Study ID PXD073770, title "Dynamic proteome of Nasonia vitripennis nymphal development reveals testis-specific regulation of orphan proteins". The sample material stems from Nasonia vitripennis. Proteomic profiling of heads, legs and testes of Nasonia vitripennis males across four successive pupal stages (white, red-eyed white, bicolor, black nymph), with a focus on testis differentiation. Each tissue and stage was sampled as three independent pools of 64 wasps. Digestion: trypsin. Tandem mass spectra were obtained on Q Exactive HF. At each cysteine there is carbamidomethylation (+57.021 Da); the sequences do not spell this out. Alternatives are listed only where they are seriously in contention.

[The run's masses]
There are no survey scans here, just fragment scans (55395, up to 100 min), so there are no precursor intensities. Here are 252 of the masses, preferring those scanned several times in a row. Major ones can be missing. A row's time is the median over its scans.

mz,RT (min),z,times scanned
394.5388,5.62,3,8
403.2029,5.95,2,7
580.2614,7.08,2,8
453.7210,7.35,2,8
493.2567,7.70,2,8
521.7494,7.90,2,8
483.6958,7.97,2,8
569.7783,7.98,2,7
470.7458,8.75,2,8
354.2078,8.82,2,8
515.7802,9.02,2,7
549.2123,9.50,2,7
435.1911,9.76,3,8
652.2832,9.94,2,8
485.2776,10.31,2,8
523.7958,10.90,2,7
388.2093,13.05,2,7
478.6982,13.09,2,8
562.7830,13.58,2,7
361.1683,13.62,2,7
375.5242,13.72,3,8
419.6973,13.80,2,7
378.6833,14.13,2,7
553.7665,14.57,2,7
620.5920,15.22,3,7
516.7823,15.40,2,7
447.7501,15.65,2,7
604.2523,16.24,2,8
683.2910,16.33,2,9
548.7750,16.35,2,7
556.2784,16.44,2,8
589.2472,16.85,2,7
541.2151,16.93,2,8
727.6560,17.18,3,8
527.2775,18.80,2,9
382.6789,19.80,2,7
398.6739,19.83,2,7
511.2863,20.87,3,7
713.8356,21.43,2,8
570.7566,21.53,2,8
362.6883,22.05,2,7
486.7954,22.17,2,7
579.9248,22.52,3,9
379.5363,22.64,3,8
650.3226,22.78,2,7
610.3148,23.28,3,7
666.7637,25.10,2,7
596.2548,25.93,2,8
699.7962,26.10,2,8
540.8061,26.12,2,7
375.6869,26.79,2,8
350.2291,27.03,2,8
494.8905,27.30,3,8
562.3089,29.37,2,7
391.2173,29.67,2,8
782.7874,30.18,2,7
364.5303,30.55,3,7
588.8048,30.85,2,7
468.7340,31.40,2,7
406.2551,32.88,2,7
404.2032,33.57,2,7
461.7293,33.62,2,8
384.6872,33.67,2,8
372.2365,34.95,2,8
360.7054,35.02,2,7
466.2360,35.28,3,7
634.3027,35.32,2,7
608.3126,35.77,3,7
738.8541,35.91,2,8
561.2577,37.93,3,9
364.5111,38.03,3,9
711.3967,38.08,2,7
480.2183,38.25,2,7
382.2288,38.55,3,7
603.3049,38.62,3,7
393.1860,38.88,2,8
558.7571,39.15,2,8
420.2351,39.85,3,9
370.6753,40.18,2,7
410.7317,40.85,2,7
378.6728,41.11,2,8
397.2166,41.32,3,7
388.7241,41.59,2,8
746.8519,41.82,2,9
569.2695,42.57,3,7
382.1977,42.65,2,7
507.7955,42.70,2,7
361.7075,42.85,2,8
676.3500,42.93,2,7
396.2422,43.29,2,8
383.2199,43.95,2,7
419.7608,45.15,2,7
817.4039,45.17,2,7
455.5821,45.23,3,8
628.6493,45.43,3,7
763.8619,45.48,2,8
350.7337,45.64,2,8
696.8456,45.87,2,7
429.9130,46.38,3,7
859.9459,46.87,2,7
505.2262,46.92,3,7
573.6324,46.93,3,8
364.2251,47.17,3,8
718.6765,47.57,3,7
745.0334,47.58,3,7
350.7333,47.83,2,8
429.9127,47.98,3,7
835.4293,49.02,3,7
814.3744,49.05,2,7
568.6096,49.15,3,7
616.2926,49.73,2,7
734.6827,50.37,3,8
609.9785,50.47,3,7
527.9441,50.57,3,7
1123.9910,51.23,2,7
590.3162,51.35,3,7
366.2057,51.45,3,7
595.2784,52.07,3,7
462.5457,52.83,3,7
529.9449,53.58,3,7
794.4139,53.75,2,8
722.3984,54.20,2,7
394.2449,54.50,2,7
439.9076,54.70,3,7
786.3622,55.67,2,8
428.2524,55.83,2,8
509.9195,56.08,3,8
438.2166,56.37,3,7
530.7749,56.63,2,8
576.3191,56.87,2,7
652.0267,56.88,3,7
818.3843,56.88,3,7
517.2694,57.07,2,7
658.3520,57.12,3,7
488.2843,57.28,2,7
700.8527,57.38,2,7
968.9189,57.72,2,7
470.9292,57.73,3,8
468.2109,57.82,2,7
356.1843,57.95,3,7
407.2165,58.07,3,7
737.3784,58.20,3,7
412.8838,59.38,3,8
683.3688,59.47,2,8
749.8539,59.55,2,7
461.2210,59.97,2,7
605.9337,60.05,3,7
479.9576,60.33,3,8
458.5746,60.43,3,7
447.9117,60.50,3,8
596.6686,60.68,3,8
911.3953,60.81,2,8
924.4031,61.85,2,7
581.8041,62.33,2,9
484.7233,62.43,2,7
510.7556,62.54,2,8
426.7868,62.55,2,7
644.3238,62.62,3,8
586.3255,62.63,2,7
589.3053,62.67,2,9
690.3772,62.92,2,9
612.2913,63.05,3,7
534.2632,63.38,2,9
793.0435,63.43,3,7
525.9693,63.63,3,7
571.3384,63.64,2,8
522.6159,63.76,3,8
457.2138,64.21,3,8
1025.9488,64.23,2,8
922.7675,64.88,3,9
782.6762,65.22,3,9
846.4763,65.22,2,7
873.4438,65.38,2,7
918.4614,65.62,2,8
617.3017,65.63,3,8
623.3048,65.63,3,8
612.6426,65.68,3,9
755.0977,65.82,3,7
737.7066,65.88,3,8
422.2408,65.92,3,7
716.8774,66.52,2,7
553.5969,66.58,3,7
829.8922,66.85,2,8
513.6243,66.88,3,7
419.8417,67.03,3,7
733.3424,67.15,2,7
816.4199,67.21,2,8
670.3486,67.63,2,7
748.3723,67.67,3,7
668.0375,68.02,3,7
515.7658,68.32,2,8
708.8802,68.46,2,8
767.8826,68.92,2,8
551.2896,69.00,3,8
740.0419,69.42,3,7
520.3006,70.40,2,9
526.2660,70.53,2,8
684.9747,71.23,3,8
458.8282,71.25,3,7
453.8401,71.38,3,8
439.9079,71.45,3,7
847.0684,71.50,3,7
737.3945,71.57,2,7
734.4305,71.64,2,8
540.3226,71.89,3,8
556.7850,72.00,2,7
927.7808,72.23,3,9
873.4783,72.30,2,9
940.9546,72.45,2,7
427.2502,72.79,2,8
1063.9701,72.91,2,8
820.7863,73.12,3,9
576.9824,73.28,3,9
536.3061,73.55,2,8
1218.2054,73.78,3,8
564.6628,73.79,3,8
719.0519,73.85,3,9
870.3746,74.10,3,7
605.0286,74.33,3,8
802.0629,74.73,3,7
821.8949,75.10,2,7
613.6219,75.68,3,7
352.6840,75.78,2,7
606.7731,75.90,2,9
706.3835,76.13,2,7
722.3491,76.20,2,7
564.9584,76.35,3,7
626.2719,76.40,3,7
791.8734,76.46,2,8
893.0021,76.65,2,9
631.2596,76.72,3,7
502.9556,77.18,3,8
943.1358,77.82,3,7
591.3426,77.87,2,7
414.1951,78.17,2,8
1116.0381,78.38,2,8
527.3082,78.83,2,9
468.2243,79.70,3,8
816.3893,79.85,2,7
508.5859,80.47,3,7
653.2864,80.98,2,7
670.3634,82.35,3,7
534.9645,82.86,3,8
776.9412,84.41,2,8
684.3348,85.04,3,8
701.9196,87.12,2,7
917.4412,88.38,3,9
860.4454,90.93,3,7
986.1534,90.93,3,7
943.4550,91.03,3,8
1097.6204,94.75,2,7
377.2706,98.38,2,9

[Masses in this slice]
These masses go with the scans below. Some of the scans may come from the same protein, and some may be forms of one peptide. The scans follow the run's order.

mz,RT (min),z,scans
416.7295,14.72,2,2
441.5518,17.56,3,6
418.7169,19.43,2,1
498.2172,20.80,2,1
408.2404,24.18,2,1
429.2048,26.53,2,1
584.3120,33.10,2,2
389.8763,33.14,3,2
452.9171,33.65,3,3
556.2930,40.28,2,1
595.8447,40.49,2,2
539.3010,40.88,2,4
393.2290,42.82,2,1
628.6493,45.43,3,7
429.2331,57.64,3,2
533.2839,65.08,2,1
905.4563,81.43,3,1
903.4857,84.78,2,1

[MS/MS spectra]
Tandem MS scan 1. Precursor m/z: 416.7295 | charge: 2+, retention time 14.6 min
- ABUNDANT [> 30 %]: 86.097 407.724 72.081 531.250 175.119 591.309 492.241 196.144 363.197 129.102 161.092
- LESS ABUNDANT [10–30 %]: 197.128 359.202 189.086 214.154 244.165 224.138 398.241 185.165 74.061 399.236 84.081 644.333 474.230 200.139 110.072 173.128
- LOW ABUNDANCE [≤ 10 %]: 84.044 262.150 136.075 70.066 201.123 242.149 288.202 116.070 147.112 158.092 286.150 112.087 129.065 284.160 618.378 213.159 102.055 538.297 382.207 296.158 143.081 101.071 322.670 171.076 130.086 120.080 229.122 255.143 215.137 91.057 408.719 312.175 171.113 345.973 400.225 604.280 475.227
Assignment: QIVETSR (99%)
Source protein: Proteasome alpha-type subunits domain-containing protein (A0A7M7Q4Q0)
Peak annotations: 175.119 [y1], 262.150 [y2], 363.197 [y3], 492.241 [y4], 591.309 [y5], 296.158 [y5^2], 242.149 [b2], 158.092 [y1-NH3], 474.230 [y4-H2O], 224.138 [b2-H2O], 101.071 [a1], 214.154 [a2], 407.724 [parent-H2O^2], 161.092 [int TS-CO], 171.076 [int TS-H2O], 185.165 [int IV-CO], 189.086 [int TS], 213.159 [int IV], 72.081 [V immonium], 74.061 [T immonium], 84.044 [E-H2O immonium], 86.097 [L/I immonium], 102.055 [E immonium], 112.087 [R-NH3 immonium]

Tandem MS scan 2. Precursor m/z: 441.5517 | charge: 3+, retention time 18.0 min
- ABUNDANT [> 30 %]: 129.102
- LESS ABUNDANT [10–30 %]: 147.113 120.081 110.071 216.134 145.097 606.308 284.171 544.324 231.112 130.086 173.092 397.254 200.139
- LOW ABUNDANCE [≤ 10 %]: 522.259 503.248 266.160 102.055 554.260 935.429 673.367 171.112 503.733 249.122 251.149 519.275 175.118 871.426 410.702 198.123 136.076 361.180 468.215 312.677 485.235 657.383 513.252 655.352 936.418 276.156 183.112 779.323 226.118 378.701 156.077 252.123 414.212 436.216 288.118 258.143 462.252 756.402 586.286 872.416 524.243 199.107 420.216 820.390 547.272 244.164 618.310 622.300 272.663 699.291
Assignment: none found

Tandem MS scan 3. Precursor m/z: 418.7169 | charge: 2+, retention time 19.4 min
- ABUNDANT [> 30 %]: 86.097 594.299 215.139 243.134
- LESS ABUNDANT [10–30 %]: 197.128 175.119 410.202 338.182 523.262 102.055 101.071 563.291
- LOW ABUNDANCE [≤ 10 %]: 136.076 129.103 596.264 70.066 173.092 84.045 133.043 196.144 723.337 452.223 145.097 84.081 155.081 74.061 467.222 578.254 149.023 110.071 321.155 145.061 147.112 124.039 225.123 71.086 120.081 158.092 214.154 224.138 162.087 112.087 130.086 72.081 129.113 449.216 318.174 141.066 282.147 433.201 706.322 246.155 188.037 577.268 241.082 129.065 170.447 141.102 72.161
Assignment: LEAANYR (99%)
Source protein: Proteasome alpha-type subunits domain-containing protein (A0A7M7Q4Q0)
Peak annotations: 175.119 [y1], 338.182 [y2], 452.223 [y3], 523.262 [y4], 594.299 [y5], 723.337 [y6], 243.134 [b2], 158.092 [y1-NH3], 321.155 [y2-NH3], 577.268 [y5-NH3], 706.322 [y6-NH3], 225.123 [b2-H2O], 215.139 [a2], 410.202 [parent-NH3^2], 84.045 [E-H2O immonium], 86.097 [L/I immonium], 102.055 [E immonium], 112.087 [R-NH3 immonium], 129.113 [R immonium], 136.076 [Y immonium]

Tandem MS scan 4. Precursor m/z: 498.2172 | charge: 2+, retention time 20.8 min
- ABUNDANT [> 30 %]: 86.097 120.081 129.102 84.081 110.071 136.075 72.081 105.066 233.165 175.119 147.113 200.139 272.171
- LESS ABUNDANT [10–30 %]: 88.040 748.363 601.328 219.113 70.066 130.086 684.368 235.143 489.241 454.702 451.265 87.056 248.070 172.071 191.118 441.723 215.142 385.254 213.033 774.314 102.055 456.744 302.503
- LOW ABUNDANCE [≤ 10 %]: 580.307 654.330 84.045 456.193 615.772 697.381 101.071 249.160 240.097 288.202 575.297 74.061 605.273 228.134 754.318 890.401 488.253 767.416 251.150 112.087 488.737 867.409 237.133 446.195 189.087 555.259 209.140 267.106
Assignment: SCM(+15.99)TDLPR (99%)
Source protein: Dipeptidase (100113490, A0A7M7QBC7)
Peak annotations: 175.119 [y1], 272.171 [y2], 385.254 [y3], 601.328 [y5], 748.363 [y6], 454.702 [y7^2], 248.070 [b2], 684.368 [y6-CH4SO], 70.066 [P immonium], 74.061 [T immonium], 86.097 [L/I immonium], 88.040 [D immonium], 112.087 [R-NH3 immonium]

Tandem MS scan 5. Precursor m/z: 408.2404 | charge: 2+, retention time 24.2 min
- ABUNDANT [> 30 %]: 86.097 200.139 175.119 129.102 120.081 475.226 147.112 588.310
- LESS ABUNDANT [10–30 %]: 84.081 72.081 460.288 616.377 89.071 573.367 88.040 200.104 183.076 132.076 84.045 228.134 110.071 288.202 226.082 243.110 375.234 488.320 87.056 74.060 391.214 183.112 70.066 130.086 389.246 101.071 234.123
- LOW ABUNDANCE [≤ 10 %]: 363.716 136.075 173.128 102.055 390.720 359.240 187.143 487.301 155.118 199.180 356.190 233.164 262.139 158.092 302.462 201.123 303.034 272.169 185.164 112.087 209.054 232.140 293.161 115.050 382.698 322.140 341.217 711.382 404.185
Assignment: NQLATIR (95%)
Source protein: Charged multivesicular body protein 3 (100114409, A0A7M7G947)
Peak annotations: 175.119 [y1], 288.202 [y2], 389.246 [y3], 460.288 [y4], 573.367 [y5], 243.110 [b2], 356.190 [b3], 158.092 [y1-NH3], 226.082 [b2-NH3], 87.056 [a1], 74.060 [T immonium], 84.045 [Q-NH3 immonium], 86.097 [L/I immonium], 101.071 [Q immonium], 112.087 [R-NH3 immonium]

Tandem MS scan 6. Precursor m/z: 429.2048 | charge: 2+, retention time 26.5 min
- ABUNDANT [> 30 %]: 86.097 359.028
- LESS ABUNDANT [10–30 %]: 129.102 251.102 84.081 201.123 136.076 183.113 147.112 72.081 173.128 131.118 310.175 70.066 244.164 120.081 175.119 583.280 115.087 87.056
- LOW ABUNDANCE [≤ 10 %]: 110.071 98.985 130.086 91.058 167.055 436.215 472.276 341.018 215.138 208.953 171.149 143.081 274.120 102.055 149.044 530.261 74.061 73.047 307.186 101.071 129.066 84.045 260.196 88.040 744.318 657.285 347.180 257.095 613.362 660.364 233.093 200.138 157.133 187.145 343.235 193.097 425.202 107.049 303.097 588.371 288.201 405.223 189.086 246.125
Assignment: LSTMDYK (90%)
Source protein: Proteasome alpha-type subunits domain-containing protein (A0A7M7Q4Q0)
Peak annotations: 147.112 [y1], 310.175 [y2], 425.202 [y3], 657.285 [y5], 744.318 [y6], 201.123 [b2], 129.102 [y1-H2O], 130.086 [y1-NH3], 183.113 [b2-H2O], 173.128 [a2], 74.061 [T immonium], 84.081 [K-NH3 immonium], 86.097 [L/I immonium], 88.040 [D immonium], 136.076 [Y immonium]

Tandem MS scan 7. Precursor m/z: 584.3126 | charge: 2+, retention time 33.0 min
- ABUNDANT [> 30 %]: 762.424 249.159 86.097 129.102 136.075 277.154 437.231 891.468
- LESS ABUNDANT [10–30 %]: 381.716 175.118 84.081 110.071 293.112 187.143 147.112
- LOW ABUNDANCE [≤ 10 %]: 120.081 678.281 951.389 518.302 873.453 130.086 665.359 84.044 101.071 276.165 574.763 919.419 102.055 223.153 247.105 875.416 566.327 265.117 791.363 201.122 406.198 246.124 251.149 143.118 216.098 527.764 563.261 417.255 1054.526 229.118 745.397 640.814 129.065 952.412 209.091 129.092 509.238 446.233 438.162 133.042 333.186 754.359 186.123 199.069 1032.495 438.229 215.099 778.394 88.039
Assignment: LYEPFTNKR (99%)
Source protein: Proteasome alpha-type subunits domain-containing protein (A0A7M7Q4Q0)
Peak annotations: 175.118 [y1], 417.255 [y3], 518.302 [y4], 333.186 [y5^2], 762.424 [y6], 381.716 [y6^2], 891.468 [y7], 446.233 [y7^2], 1054.526 [y8], 527.764 [y8^2], 277.154 [b2], 406.198 [b3], 745.397 [y6-NH3], 873.453 [y7-H2O], 437.231 [y7-H2O^2], 249.159 [a2], 216.098 [int TN], 265.117 [int YE-CO], 293.112 [int YE], 84.044 [E-H2O immonium], 84.081 [K-NH3 immonium], 86.097 [L/I immonium], 102.055 [E immonium], 120.081 [F immonium], 136.075 [Y immonium]

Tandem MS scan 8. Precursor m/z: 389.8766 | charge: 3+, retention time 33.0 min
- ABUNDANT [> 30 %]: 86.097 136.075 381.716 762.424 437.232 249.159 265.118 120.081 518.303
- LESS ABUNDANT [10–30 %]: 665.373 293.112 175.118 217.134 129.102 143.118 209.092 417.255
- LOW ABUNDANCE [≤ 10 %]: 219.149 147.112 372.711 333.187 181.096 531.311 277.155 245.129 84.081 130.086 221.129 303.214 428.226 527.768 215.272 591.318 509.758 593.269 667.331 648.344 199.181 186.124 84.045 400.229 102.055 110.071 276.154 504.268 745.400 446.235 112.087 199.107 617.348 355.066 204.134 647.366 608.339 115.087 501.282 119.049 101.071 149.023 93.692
The same neutral mass as scan 7, at another charge and at about the same time. The peaks in common include that scan's y1, y3, y4, y5^2, y6, y6^2, y7^2 and y8^2.
Assignment: LYEPFTNKR (99%)
Source protein: Proteasome alpha-type subunits domain-containing protein (A0A7M7Q4Q0)
Peak annotations: 175.118 [y1], 303.214 [y2], 417.255 [y3], 518.303 [y4], 665.373 [y5], 333.187 [y5^2], 762.424 [y6], 381.716 [y6^2], 446.235 [y7^2], 527.768 [y8^2], 277.155 [b2], 400.229 [y3-NH3], 501.282 [y4-NH3], 647.366 [y5-H2O], 648.344 [y5-NH3], 745.400 [y6-NH3], 372.711 [y6-H2O^2], 437.232 [y7-H2O^2], 249.159 [a2], 217.134 [int PF-CO], 245.129 [int PF], 265.118 [int YE-CO], 293.112 [int YE], 84.045 [E-H2O immonium], 84.081 [K-NH3 immonium], 86.097 [L/I immonium], 102.055 [E immonium], 112.087 [R-NH3 immonium], 120.081 [F immonium], 136.075 [Y immonium]

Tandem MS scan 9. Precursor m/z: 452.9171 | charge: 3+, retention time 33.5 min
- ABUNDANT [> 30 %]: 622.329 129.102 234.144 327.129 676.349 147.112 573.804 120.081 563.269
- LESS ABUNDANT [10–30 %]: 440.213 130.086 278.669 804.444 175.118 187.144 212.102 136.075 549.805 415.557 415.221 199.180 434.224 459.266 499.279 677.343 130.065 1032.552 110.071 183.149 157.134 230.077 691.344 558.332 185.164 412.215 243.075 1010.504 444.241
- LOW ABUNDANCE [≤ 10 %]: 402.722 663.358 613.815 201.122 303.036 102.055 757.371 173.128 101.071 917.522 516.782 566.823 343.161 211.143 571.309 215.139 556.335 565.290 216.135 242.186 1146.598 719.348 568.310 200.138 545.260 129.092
Assignment: IPNDIKIEAESK (99%)
Source protein: Proteasome alpha-type subunits domain-containing protein (A0A7M7Q4Q0)
Peak annotations: 147.112 [y1], 234.144 [y2], 434.224 [y4], 563.269 [y5], 676.349 [y6], 804.444 [y7], 402.722 [y7^2], 917.522 [y8], 459.266 [y8^2], 1032.552 [y9], 516.782 [y9^2], 1146.598 [y10], 573.804 [y10^2], 622.329 [y11^2], 415.221 [y11^3], 211.143 [b2], 440.213 [b4], 129.102 [y1-H2O], 130.086 [y1-NH3], 216.135 [y2-H2O], 545.260 [y5-H2O], 565.290 [y10-NH3^2], 613.815 [y11-NH3^2], 183.149 [a2], 412.215 [a4], 212.102 [int PN], 230.077 [int ND], 242.186 [int IK], 327.129 [int PND], 343.161 [int NDI], 568.310 [int PNDIK], 102.055 [E immonium], 415.557 [y11^3 isotope]

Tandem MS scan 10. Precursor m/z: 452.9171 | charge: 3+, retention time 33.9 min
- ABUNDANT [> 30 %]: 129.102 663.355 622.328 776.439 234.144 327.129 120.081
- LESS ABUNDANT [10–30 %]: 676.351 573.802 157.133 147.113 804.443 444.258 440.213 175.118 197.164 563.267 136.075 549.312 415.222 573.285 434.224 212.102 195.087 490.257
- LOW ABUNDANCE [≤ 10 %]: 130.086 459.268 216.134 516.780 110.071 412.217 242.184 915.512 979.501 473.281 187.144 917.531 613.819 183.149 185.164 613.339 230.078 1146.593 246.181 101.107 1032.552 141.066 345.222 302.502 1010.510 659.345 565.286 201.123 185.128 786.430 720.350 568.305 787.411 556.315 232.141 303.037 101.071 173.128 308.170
Same precursor as scan 9 and at about the same time. The peaks in common include scan 9's y8, y8^2, y9, y9^2, y10, y10^2, y11^2 and y11^3.
Assignment: IPNDIKIEAESK (99%)
Source protein: Proteasome alpha-type subunits domain-containing protein (A0A7M7Q4Q0)
Peak annotations: 147.113 [y1], 234.144 [y2], 434.224 [y4], 563.267 [y5], 676.351 [y6], 804.443 [y7], 917.531 [y8], 459.268 [y8^2], 1032.552 [y9], 516.780 [y9^2], 1146.593 [y10], 573.802 [y10^2], 622.328 [y11^2], 415.222 [y11^3], 440.213 [b4], 129.102 [y1-H2O], 130.086 [y1-NH3], 216.134 [y2-H2O], 786.430 [y7-H2O], 787.411 [y7-NH3], 565.286 [y10-NH3^2], 613.819 [y11-NH3^2], 183.149 [a2], 412.217 [a4], 327.129 [int PND], 568.305 [int PNDIK], 101.107 [K immonium]

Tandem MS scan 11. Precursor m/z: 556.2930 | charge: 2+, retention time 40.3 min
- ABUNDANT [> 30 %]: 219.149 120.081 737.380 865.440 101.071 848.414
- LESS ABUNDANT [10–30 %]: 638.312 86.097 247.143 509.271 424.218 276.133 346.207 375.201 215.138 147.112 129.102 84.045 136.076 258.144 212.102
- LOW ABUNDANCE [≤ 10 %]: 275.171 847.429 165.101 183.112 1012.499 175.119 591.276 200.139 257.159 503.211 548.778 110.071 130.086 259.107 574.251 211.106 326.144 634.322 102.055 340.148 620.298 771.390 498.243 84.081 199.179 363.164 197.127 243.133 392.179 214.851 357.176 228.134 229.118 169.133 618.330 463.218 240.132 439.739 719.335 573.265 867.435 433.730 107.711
Assignment: VFQVEYAQK (99%)
Source protein: Proteasome alpha-type subunits domain-containing protein (A0A7M7Q4Q0)
Peak annotations: 147.112 [y1], 275.171 [y2], 346.207 [y3], 509.271 [y4], 638.312 [y5], 737.380 [y6], 865.440 [y7], 1012.499 [y8], 247.143 [b2], 375.201 [b3], 129.102 [y1-H2O], 130.086 [y1-NH3], 257.159 [y2-H2O], 258.144 [y2-NH3], 620.298 [y5-H2O], 847.429 [y7-H2O], 848.414 [y7-NH3], 424.218 [y7-H2O^2], 498.243 [y8-NH3^2], 219.149 [a2], 200.139 [int QV-CO], 211.106 [int VE-H2O], 228.134 [int QV], 229.118 [int VE], 276.133 [int FQ], 357.176 [int QVE], 363.164 [int YAQ], 392.179 [int VEY], 463.218 [int VEYA], 84.045 [E-H2O immonium], 84.081 [K-NH3 immonium], 101.071 [Q immonium], 102.055 [E immonium], 120.081 [F immonium], 136.076 [Y immonium]

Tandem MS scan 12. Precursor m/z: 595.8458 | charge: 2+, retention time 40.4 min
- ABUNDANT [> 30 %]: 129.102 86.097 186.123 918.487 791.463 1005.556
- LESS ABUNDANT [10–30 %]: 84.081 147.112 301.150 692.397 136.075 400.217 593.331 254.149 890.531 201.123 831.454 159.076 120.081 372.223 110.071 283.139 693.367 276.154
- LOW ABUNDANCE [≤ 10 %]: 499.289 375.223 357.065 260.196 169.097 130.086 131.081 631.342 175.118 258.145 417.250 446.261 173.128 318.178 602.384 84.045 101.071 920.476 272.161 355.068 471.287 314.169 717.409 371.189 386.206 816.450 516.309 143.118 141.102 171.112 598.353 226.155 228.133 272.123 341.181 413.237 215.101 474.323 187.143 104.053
Assignment: GKDVVVFAVEK (99%)
Source protein: Proteasome alpha-type subunits domain-containing protein (A0A7M7Q4Q0)
Peak annotations: 147.112 [y1], 276.154 [y2], 375.223 [y3], 446.261 [y4], 593.331 [y5], 692.397 [y6], 791.463 [y7], 890.531 [y8], 1005.556 [y9], 186.123 [b2], 301.150 [b3], 400.217 [b4], 499.289 [b5], 598.353 [b6], 816.450 [b8], 129.102 [y1-H2O], 130.086 [y1-NH3], 258.145 [y2-H2O], 169.097 [b2-NH3], 283.139 [b3-H2O], 372.223 [a4], 471.287 [a5], 314.169 [int DVV], 318.178 [int VFA], 413.237 [int DVVV], 417.250 [int VVFA], 84.045 [E-H2O immonium], 84.081 [K-NH3 immonium], 120.081 [F immonium]
Apparently also in the isolation window: GTISNDGATILK [z=2] - 159.076 [b2], 260.196 [y2], 272.161 [b3], 602.384 [y6], 717.409 [y7], 831.454 [y8], 918.487 [y9]

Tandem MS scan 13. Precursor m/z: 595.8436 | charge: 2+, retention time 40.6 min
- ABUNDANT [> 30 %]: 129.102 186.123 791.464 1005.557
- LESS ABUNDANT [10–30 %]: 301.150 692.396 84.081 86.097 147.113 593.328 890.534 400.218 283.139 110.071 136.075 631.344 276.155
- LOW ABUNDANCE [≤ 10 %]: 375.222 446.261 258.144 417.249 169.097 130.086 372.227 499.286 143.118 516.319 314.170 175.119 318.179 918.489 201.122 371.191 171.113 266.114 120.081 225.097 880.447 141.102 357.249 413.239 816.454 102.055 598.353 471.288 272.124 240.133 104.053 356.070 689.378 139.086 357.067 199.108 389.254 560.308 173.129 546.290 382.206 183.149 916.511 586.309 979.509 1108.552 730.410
The same precursor as scan 12 and at about the same time. Shared peaks include that scan's y2, y3, y4, y5, y6, y7, y8 and y9.
Assignment: GKDVVVFAVEK (99%)
Source protein: Proteasome alpha-type subunits domain-containing protein (A0A7M7Q4Q0)
Peak annotations: 147.113 [y1], 276.155 [y2], 375.222 [y3], 446.261 [y4], 593.328 [y5], 692.396 [y6], 791.464 [y7], 890.534 [y8], 1005.557 [y9], 186.123 [b2], 301.150 [b3], 400.218 [b4], 499.286 [b5], 598.353 [b6], 816.454 [b8], 129.102 [y1-H2O], 130.086 [y1-NH3], 258.144 [y2-H2O], 169.097 [b2-NH3], 283.139 [b3-H2O], 382.206 [b4-H2O], 471.288 [a5], 143.118 [int AV-CO], 171.113 [int AV], 314.170 [int DVV], 318.179 [int VFA], 413.239 [int DVVV], 417.249 [int VVFA], 84.081 [K-NH3 immonium], 102.055 [E immonium], 120.081 [F immonium]

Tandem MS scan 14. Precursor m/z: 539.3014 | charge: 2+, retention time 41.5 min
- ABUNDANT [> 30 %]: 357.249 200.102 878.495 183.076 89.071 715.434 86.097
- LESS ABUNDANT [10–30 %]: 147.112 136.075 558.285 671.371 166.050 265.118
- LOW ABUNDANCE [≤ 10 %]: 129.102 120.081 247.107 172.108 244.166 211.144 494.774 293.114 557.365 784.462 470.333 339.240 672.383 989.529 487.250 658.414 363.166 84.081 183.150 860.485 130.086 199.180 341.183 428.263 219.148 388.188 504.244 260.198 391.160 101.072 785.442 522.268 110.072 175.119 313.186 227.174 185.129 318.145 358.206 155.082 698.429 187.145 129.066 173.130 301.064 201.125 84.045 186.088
Assignment: AQYGTSIPLK (99%)
Source protein: Proteasome alpha-type subunits domain-containing protein (A0A7M7Q4Q0)
Peak annotations: 147.112 [y1], 260.198 [y2], 357.249 [y3], 470.333 [y4], 557.365 [y5], 658.414 [y6], 715.434 [y7], 878.495 [y8], 200.102 [b2], 363.166 [b3], 129.102 [y1-H2O], 130.086 [y1-NH3], 339.240 [y3-H2O], 860.485 [y8-H2O], 989.529 [y9-NH3], 494.774 [y9-H2O^2], 183.076 [b2-NH3], 172.108 [a2], 173.130 [int SI-CO], 183.150 [int IP-CO], 201.125 [int SI], 211.144 [int IP], 84.045 [Q-NH3 immonium], 84.081 [K-NH3 immonium], 86.097 [L/I immonium], 101.072 [Q immonium], 136.075 [Y immonium]
Apparently also in the isolation window: EYLLAENPK [z=2] - 244.166 [y2], 293.114 [b2], 358.206 [y3], 487.250 [y4], 558.285 [y5], 671.371 [y6]

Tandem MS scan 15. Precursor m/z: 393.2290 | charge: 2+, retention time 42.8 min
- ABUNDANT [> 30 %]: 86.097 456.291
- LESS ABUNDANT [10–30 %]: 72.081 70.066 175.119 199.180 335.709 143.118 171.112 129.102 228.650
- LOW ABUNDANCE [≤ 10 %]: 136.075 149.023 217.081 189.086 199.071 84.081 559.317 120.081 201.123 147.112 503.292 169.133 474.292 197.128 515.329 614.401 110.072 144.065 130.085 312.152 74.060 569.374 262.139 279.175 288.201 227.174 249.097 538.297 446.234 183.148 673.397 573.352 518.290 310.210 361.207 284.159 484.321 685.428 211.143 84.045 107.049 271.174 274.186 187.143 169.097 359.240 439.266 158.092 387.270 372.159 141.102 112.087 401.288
Assignment: DTLPALR (99%)
Source protein: Dynamin (A0A7M7Q164)
Peak annotations: 175.119 [y1], 288.201 [y2], 359.240 [y3], 456.291 [y4], 228.650 [y4^2], 569.374 [y5], 217.081 [b2], 158.092 [y1-NH3], 271.174 [y2-NH3], 439.266 [y4-NH3], 199.071 [b2-H2O], 312.152 [b3-H2O], 189.086 [a2], 141.102 [int PA-CO], 169.097 [int PA], 183.148 [int LP-CO], 211.143 [int LP], 70.066 [P immonium], 74.060 [T immonium], 86.097 [L/I immonium], 112.087 [R-NH3 immonium]

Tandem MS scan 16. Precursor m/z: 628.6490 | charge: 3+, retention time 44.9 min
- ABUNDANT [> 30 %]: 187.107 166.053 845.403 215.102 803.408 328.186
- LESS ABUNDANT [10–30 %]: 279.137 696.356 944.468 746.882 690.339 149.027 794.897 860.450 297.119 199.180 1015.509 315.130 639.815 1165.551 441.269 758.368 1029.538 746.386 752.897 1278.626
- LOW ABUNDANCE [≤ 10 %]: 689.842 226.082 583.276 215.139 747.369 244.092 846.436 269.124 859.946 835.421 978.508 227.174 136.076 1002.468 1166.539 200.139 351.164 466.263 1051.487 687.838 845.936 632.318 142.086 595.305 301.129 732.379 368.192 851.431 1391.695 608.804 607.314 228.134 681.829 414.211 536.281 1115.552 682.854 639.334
Assignment: none found

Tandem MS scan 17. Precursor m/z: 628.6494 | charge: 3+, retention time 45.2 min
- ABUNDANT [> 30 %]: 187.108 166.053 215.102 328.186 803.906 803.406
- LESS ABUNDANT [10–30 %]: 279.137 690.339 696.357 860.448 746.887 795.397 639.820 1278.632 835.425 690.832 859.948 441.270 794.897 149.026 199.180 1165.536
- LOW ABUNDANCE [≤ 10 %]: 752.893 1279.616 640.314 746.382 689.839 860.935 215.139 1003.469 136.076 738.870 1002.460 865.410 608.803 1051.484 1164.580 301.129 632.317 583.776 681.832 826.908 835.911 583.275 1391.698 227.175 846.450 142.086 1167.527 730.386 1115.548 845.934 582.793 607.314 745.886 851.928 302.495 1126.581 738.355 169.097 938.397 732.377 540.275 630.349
Assignment: no reliable match

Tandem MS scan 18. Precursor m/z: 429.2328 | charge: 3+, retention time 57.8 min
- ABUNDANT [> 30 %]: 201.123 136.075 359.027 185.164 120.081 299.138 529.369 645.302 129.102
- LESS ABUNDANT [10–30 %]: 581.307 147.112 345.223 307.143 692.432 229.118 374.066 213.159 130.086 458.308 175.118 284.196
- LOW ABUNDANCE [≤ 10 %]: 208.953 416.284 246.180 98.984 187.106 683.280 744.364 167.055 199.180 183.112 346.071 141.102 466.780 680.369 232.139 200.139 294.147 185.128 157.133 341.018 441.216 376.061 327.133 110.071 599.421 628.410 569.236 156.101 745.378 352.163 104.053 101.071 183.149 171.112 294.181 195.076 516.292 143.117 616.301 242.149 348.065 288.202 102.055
Assignment: no peptide assigned

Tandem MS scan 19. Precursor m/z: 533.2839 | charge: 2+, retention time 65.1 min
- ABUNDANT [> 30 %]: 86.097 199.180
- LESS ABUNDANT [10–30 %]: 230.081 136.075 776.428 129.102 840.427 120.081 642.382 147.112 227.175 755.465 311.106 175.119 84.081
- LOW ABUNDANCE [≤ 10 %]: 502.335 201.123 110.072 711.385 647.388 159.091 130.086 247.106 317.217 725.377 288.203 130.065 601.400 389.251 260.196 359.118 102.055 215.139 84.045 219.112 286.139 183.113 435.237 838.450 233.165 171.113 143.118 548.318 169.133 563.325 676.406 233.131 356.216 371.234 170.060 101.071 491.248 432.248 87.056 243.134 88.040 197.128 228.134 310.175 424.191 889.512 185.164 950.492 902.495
Assignment: YM(+15.99)LPLDGLK (99%)
Source protein: Dynamin (A0A7M7Q164)
Peak annotations: 147.112 [y1], 260.196 [y2], 317.217 [y3], 432.248 [y4], 642.382 [y6], 755.465 [y7], 902.495 [y8], 311.106 [b2], 424.191 [b3], 129.102 [y1-H2O], 130.086 [y1-NH3], 247.106 [b2-CH4SO], 286.139 [int LDG], 84.081 [K-NH3 immonium], 86.097 [L/I immonium], 88.040 [D immonium], 136.075 [Y immonium]
Apparently also in the isolation window: IIEYLLM(+15.99)R [z=2] - 175.119 [y1], 227.175 [b2], 356.216 [b3], 435.237 [y3], 548.318 [y4], 711.385 [y5], 840.427 [y6]

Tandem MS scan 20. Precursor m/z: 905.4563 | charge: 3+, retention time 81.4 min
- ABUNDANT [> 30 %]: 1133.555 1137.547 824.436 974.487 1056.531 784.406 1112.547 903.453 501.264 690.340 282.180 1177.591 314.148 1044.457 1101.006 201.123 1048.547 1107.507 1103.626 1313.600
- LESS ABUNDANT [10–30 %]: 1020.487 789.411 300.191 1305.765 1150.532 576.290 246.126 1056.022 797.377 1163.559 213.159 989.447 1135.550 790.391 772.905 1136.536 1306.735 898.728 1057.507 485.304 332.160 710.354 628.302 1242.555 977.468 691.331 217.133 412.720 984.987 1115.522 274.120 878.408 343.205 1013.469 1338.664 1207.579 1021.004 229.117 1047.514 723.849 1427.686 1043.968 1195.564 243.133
Assignment: SAPLIDGHNDLPFSLYANVNNDLSK (90%)
Source protein: Dipeptidase (100113490, A0A7M7QBC7)
Peak annotations: 576.290 [y5], 690.340 [y6], 789.411 [y7], 903.453 [y8], 974.487 [y9], 1137.547 [y10], 1020.487 [b10], 1133.555 [b11], 723.849 [b14-H2O^2], 282.180 [int APL], 314.148 [int PFS-H2O], 332.160 [int PFS]

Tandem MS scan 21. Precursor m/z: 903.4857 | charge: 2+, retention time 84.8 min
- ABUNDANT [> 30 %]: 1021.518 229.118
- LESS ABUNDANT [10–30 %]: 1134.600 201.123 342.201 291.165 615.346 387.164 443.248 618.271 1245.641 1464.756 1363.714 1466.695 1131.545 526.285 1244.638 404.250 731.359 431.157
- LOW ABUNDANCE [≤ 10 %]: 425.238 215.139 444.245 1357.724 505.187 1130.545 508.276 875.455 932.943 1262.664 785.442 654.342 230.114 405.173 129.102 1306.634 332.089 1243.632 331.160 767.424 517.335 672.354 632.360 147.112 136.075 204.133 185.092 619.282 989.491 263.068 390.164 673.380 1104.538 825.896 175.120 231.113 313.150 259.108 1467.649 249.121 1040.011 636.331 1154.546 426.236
Assignment: DLLTTQLPYEDIISGK (90%)
Source protein: Dipeptidase (100113490, A0A7M7QBC7)
Peak annotations: 147.112 [y1], 204.133 [y2], 291.165 [y3], 404.250 [y4], 517.335 [y5], 632.360 [y6], 1021.518 [y9], 1134.600 [y10], 1262.664 [y11], 1363.714 [y12], 1464.756 [y13], 229.118 [b2], 342.201 [b3], 443.248 [b4], 672.354 [b6], 785.442 [b7], 129.102 [y1-H2O], 1244.638 [y11-H2O], 1245.641 [y11-NH3], 425.238 [b4-H2O], 526.285 [b5-H2O], 654.342 [b6-H2O], 767.424 [b7-H2O], 201.123 [a2], 215.139 [int LT], 230.114 [int TQ], 313.150 [int TTQ-H2O], 331.160 [int TTQ], 390.164 [int PYE], 444.245 [int LTTQ], 618.271 [int PYEDI], 731.359 [int PYEDII], 136.075 [Y immonium]

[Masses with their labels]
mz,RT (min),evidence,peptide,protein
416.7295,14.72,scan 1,QIVETSR,Proteasome alpha-type subunits domain-containing protein (A0A7M7Q4Q0)
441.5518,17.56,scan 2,unknown,-
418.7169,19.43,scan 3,LEAANYR,Proteasome alpha-type subunits domain-containing protein (A0A7M7Q4Q0)
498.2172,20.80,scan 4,SCM(+15.99)TDLPR,Dipeptidase (A0A7M7QBC7)
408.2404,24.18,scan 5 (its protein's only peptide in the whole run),NQLATIR,Charged multivesicular body protein 3 (A0A7M7G947) (rests on one peptide)
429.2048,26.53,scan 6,LSTMDYK,Proteasome alpha-type subunits domain-containing protein (A0A7M7Q4Q0)
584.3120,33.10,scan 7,LYEPFTNKR,Proteasome alpha-type subunits domain-containing protein (A0A7M7Q4Q0)
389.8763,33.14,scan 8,LYEPFTNKR,Proteasome alpha-type subunits domain-containing protein (A0A7M7Q4Q0)
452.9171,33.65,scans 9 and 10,IPNDIKIEAESK,Proteasome alpha-type subunits domain-containing protein (A0A7M7Q4Q0)
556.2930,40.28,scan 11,VFQVEYAQK,Proteasome alpha-type subunits domain-containing protein (A0A7M7Q4Q0)
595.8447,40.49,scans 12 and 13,GKDVVVFAVEK,Proteasome alpha-type subunits domain-containing protein (A0A7M7Q4Q0)
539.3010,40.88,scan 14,AQYGTSIPLK,Proteasome alpha-type subunits domain-containing protein (A0A7M7Q4Q0)
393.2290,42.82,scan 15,DTLPALR,Dynamin (A0A7M7Q164)
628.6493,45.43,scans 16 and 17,unknown,-
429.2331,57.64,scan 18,unknown,-
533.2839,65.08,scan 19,YM(+15.99)LPLDGLK,Dynamin (A0A7M7Q164)
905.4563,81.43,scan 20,SAPLIDGHNDLPFSLYANVNNDLSK,Dipeptidase (A0A7M7QBC7)
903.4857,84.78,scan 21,DLLTTQLPYEDIISGK,Dipeptidase (A0A7M7QBC7)

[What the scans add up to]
- Scans 1, 3, 6, 7, 8, 9, 10, 11, 12, 13 and 14: 8 peptides of Proteasome alpha-type subunits domain-containing protein (A0A7M7Q4Q0). These scans cover residues 21-29, 119-129, 135-143, 164-187, 258-264 and 304-315 of its 331 residues.
- Scans 4, 20 and 21: 3 peptides of Dipeptidase (100113490, A0A7M7QBC7). These scans cover residues 45-69, 89-96 and 387-402 of its 431 residues.
- Scans 15 and 19: 2 peptides of Dynamin (A0A7M7Q164). These scans cover residues 292-298 and 572-580 of its 911 residues.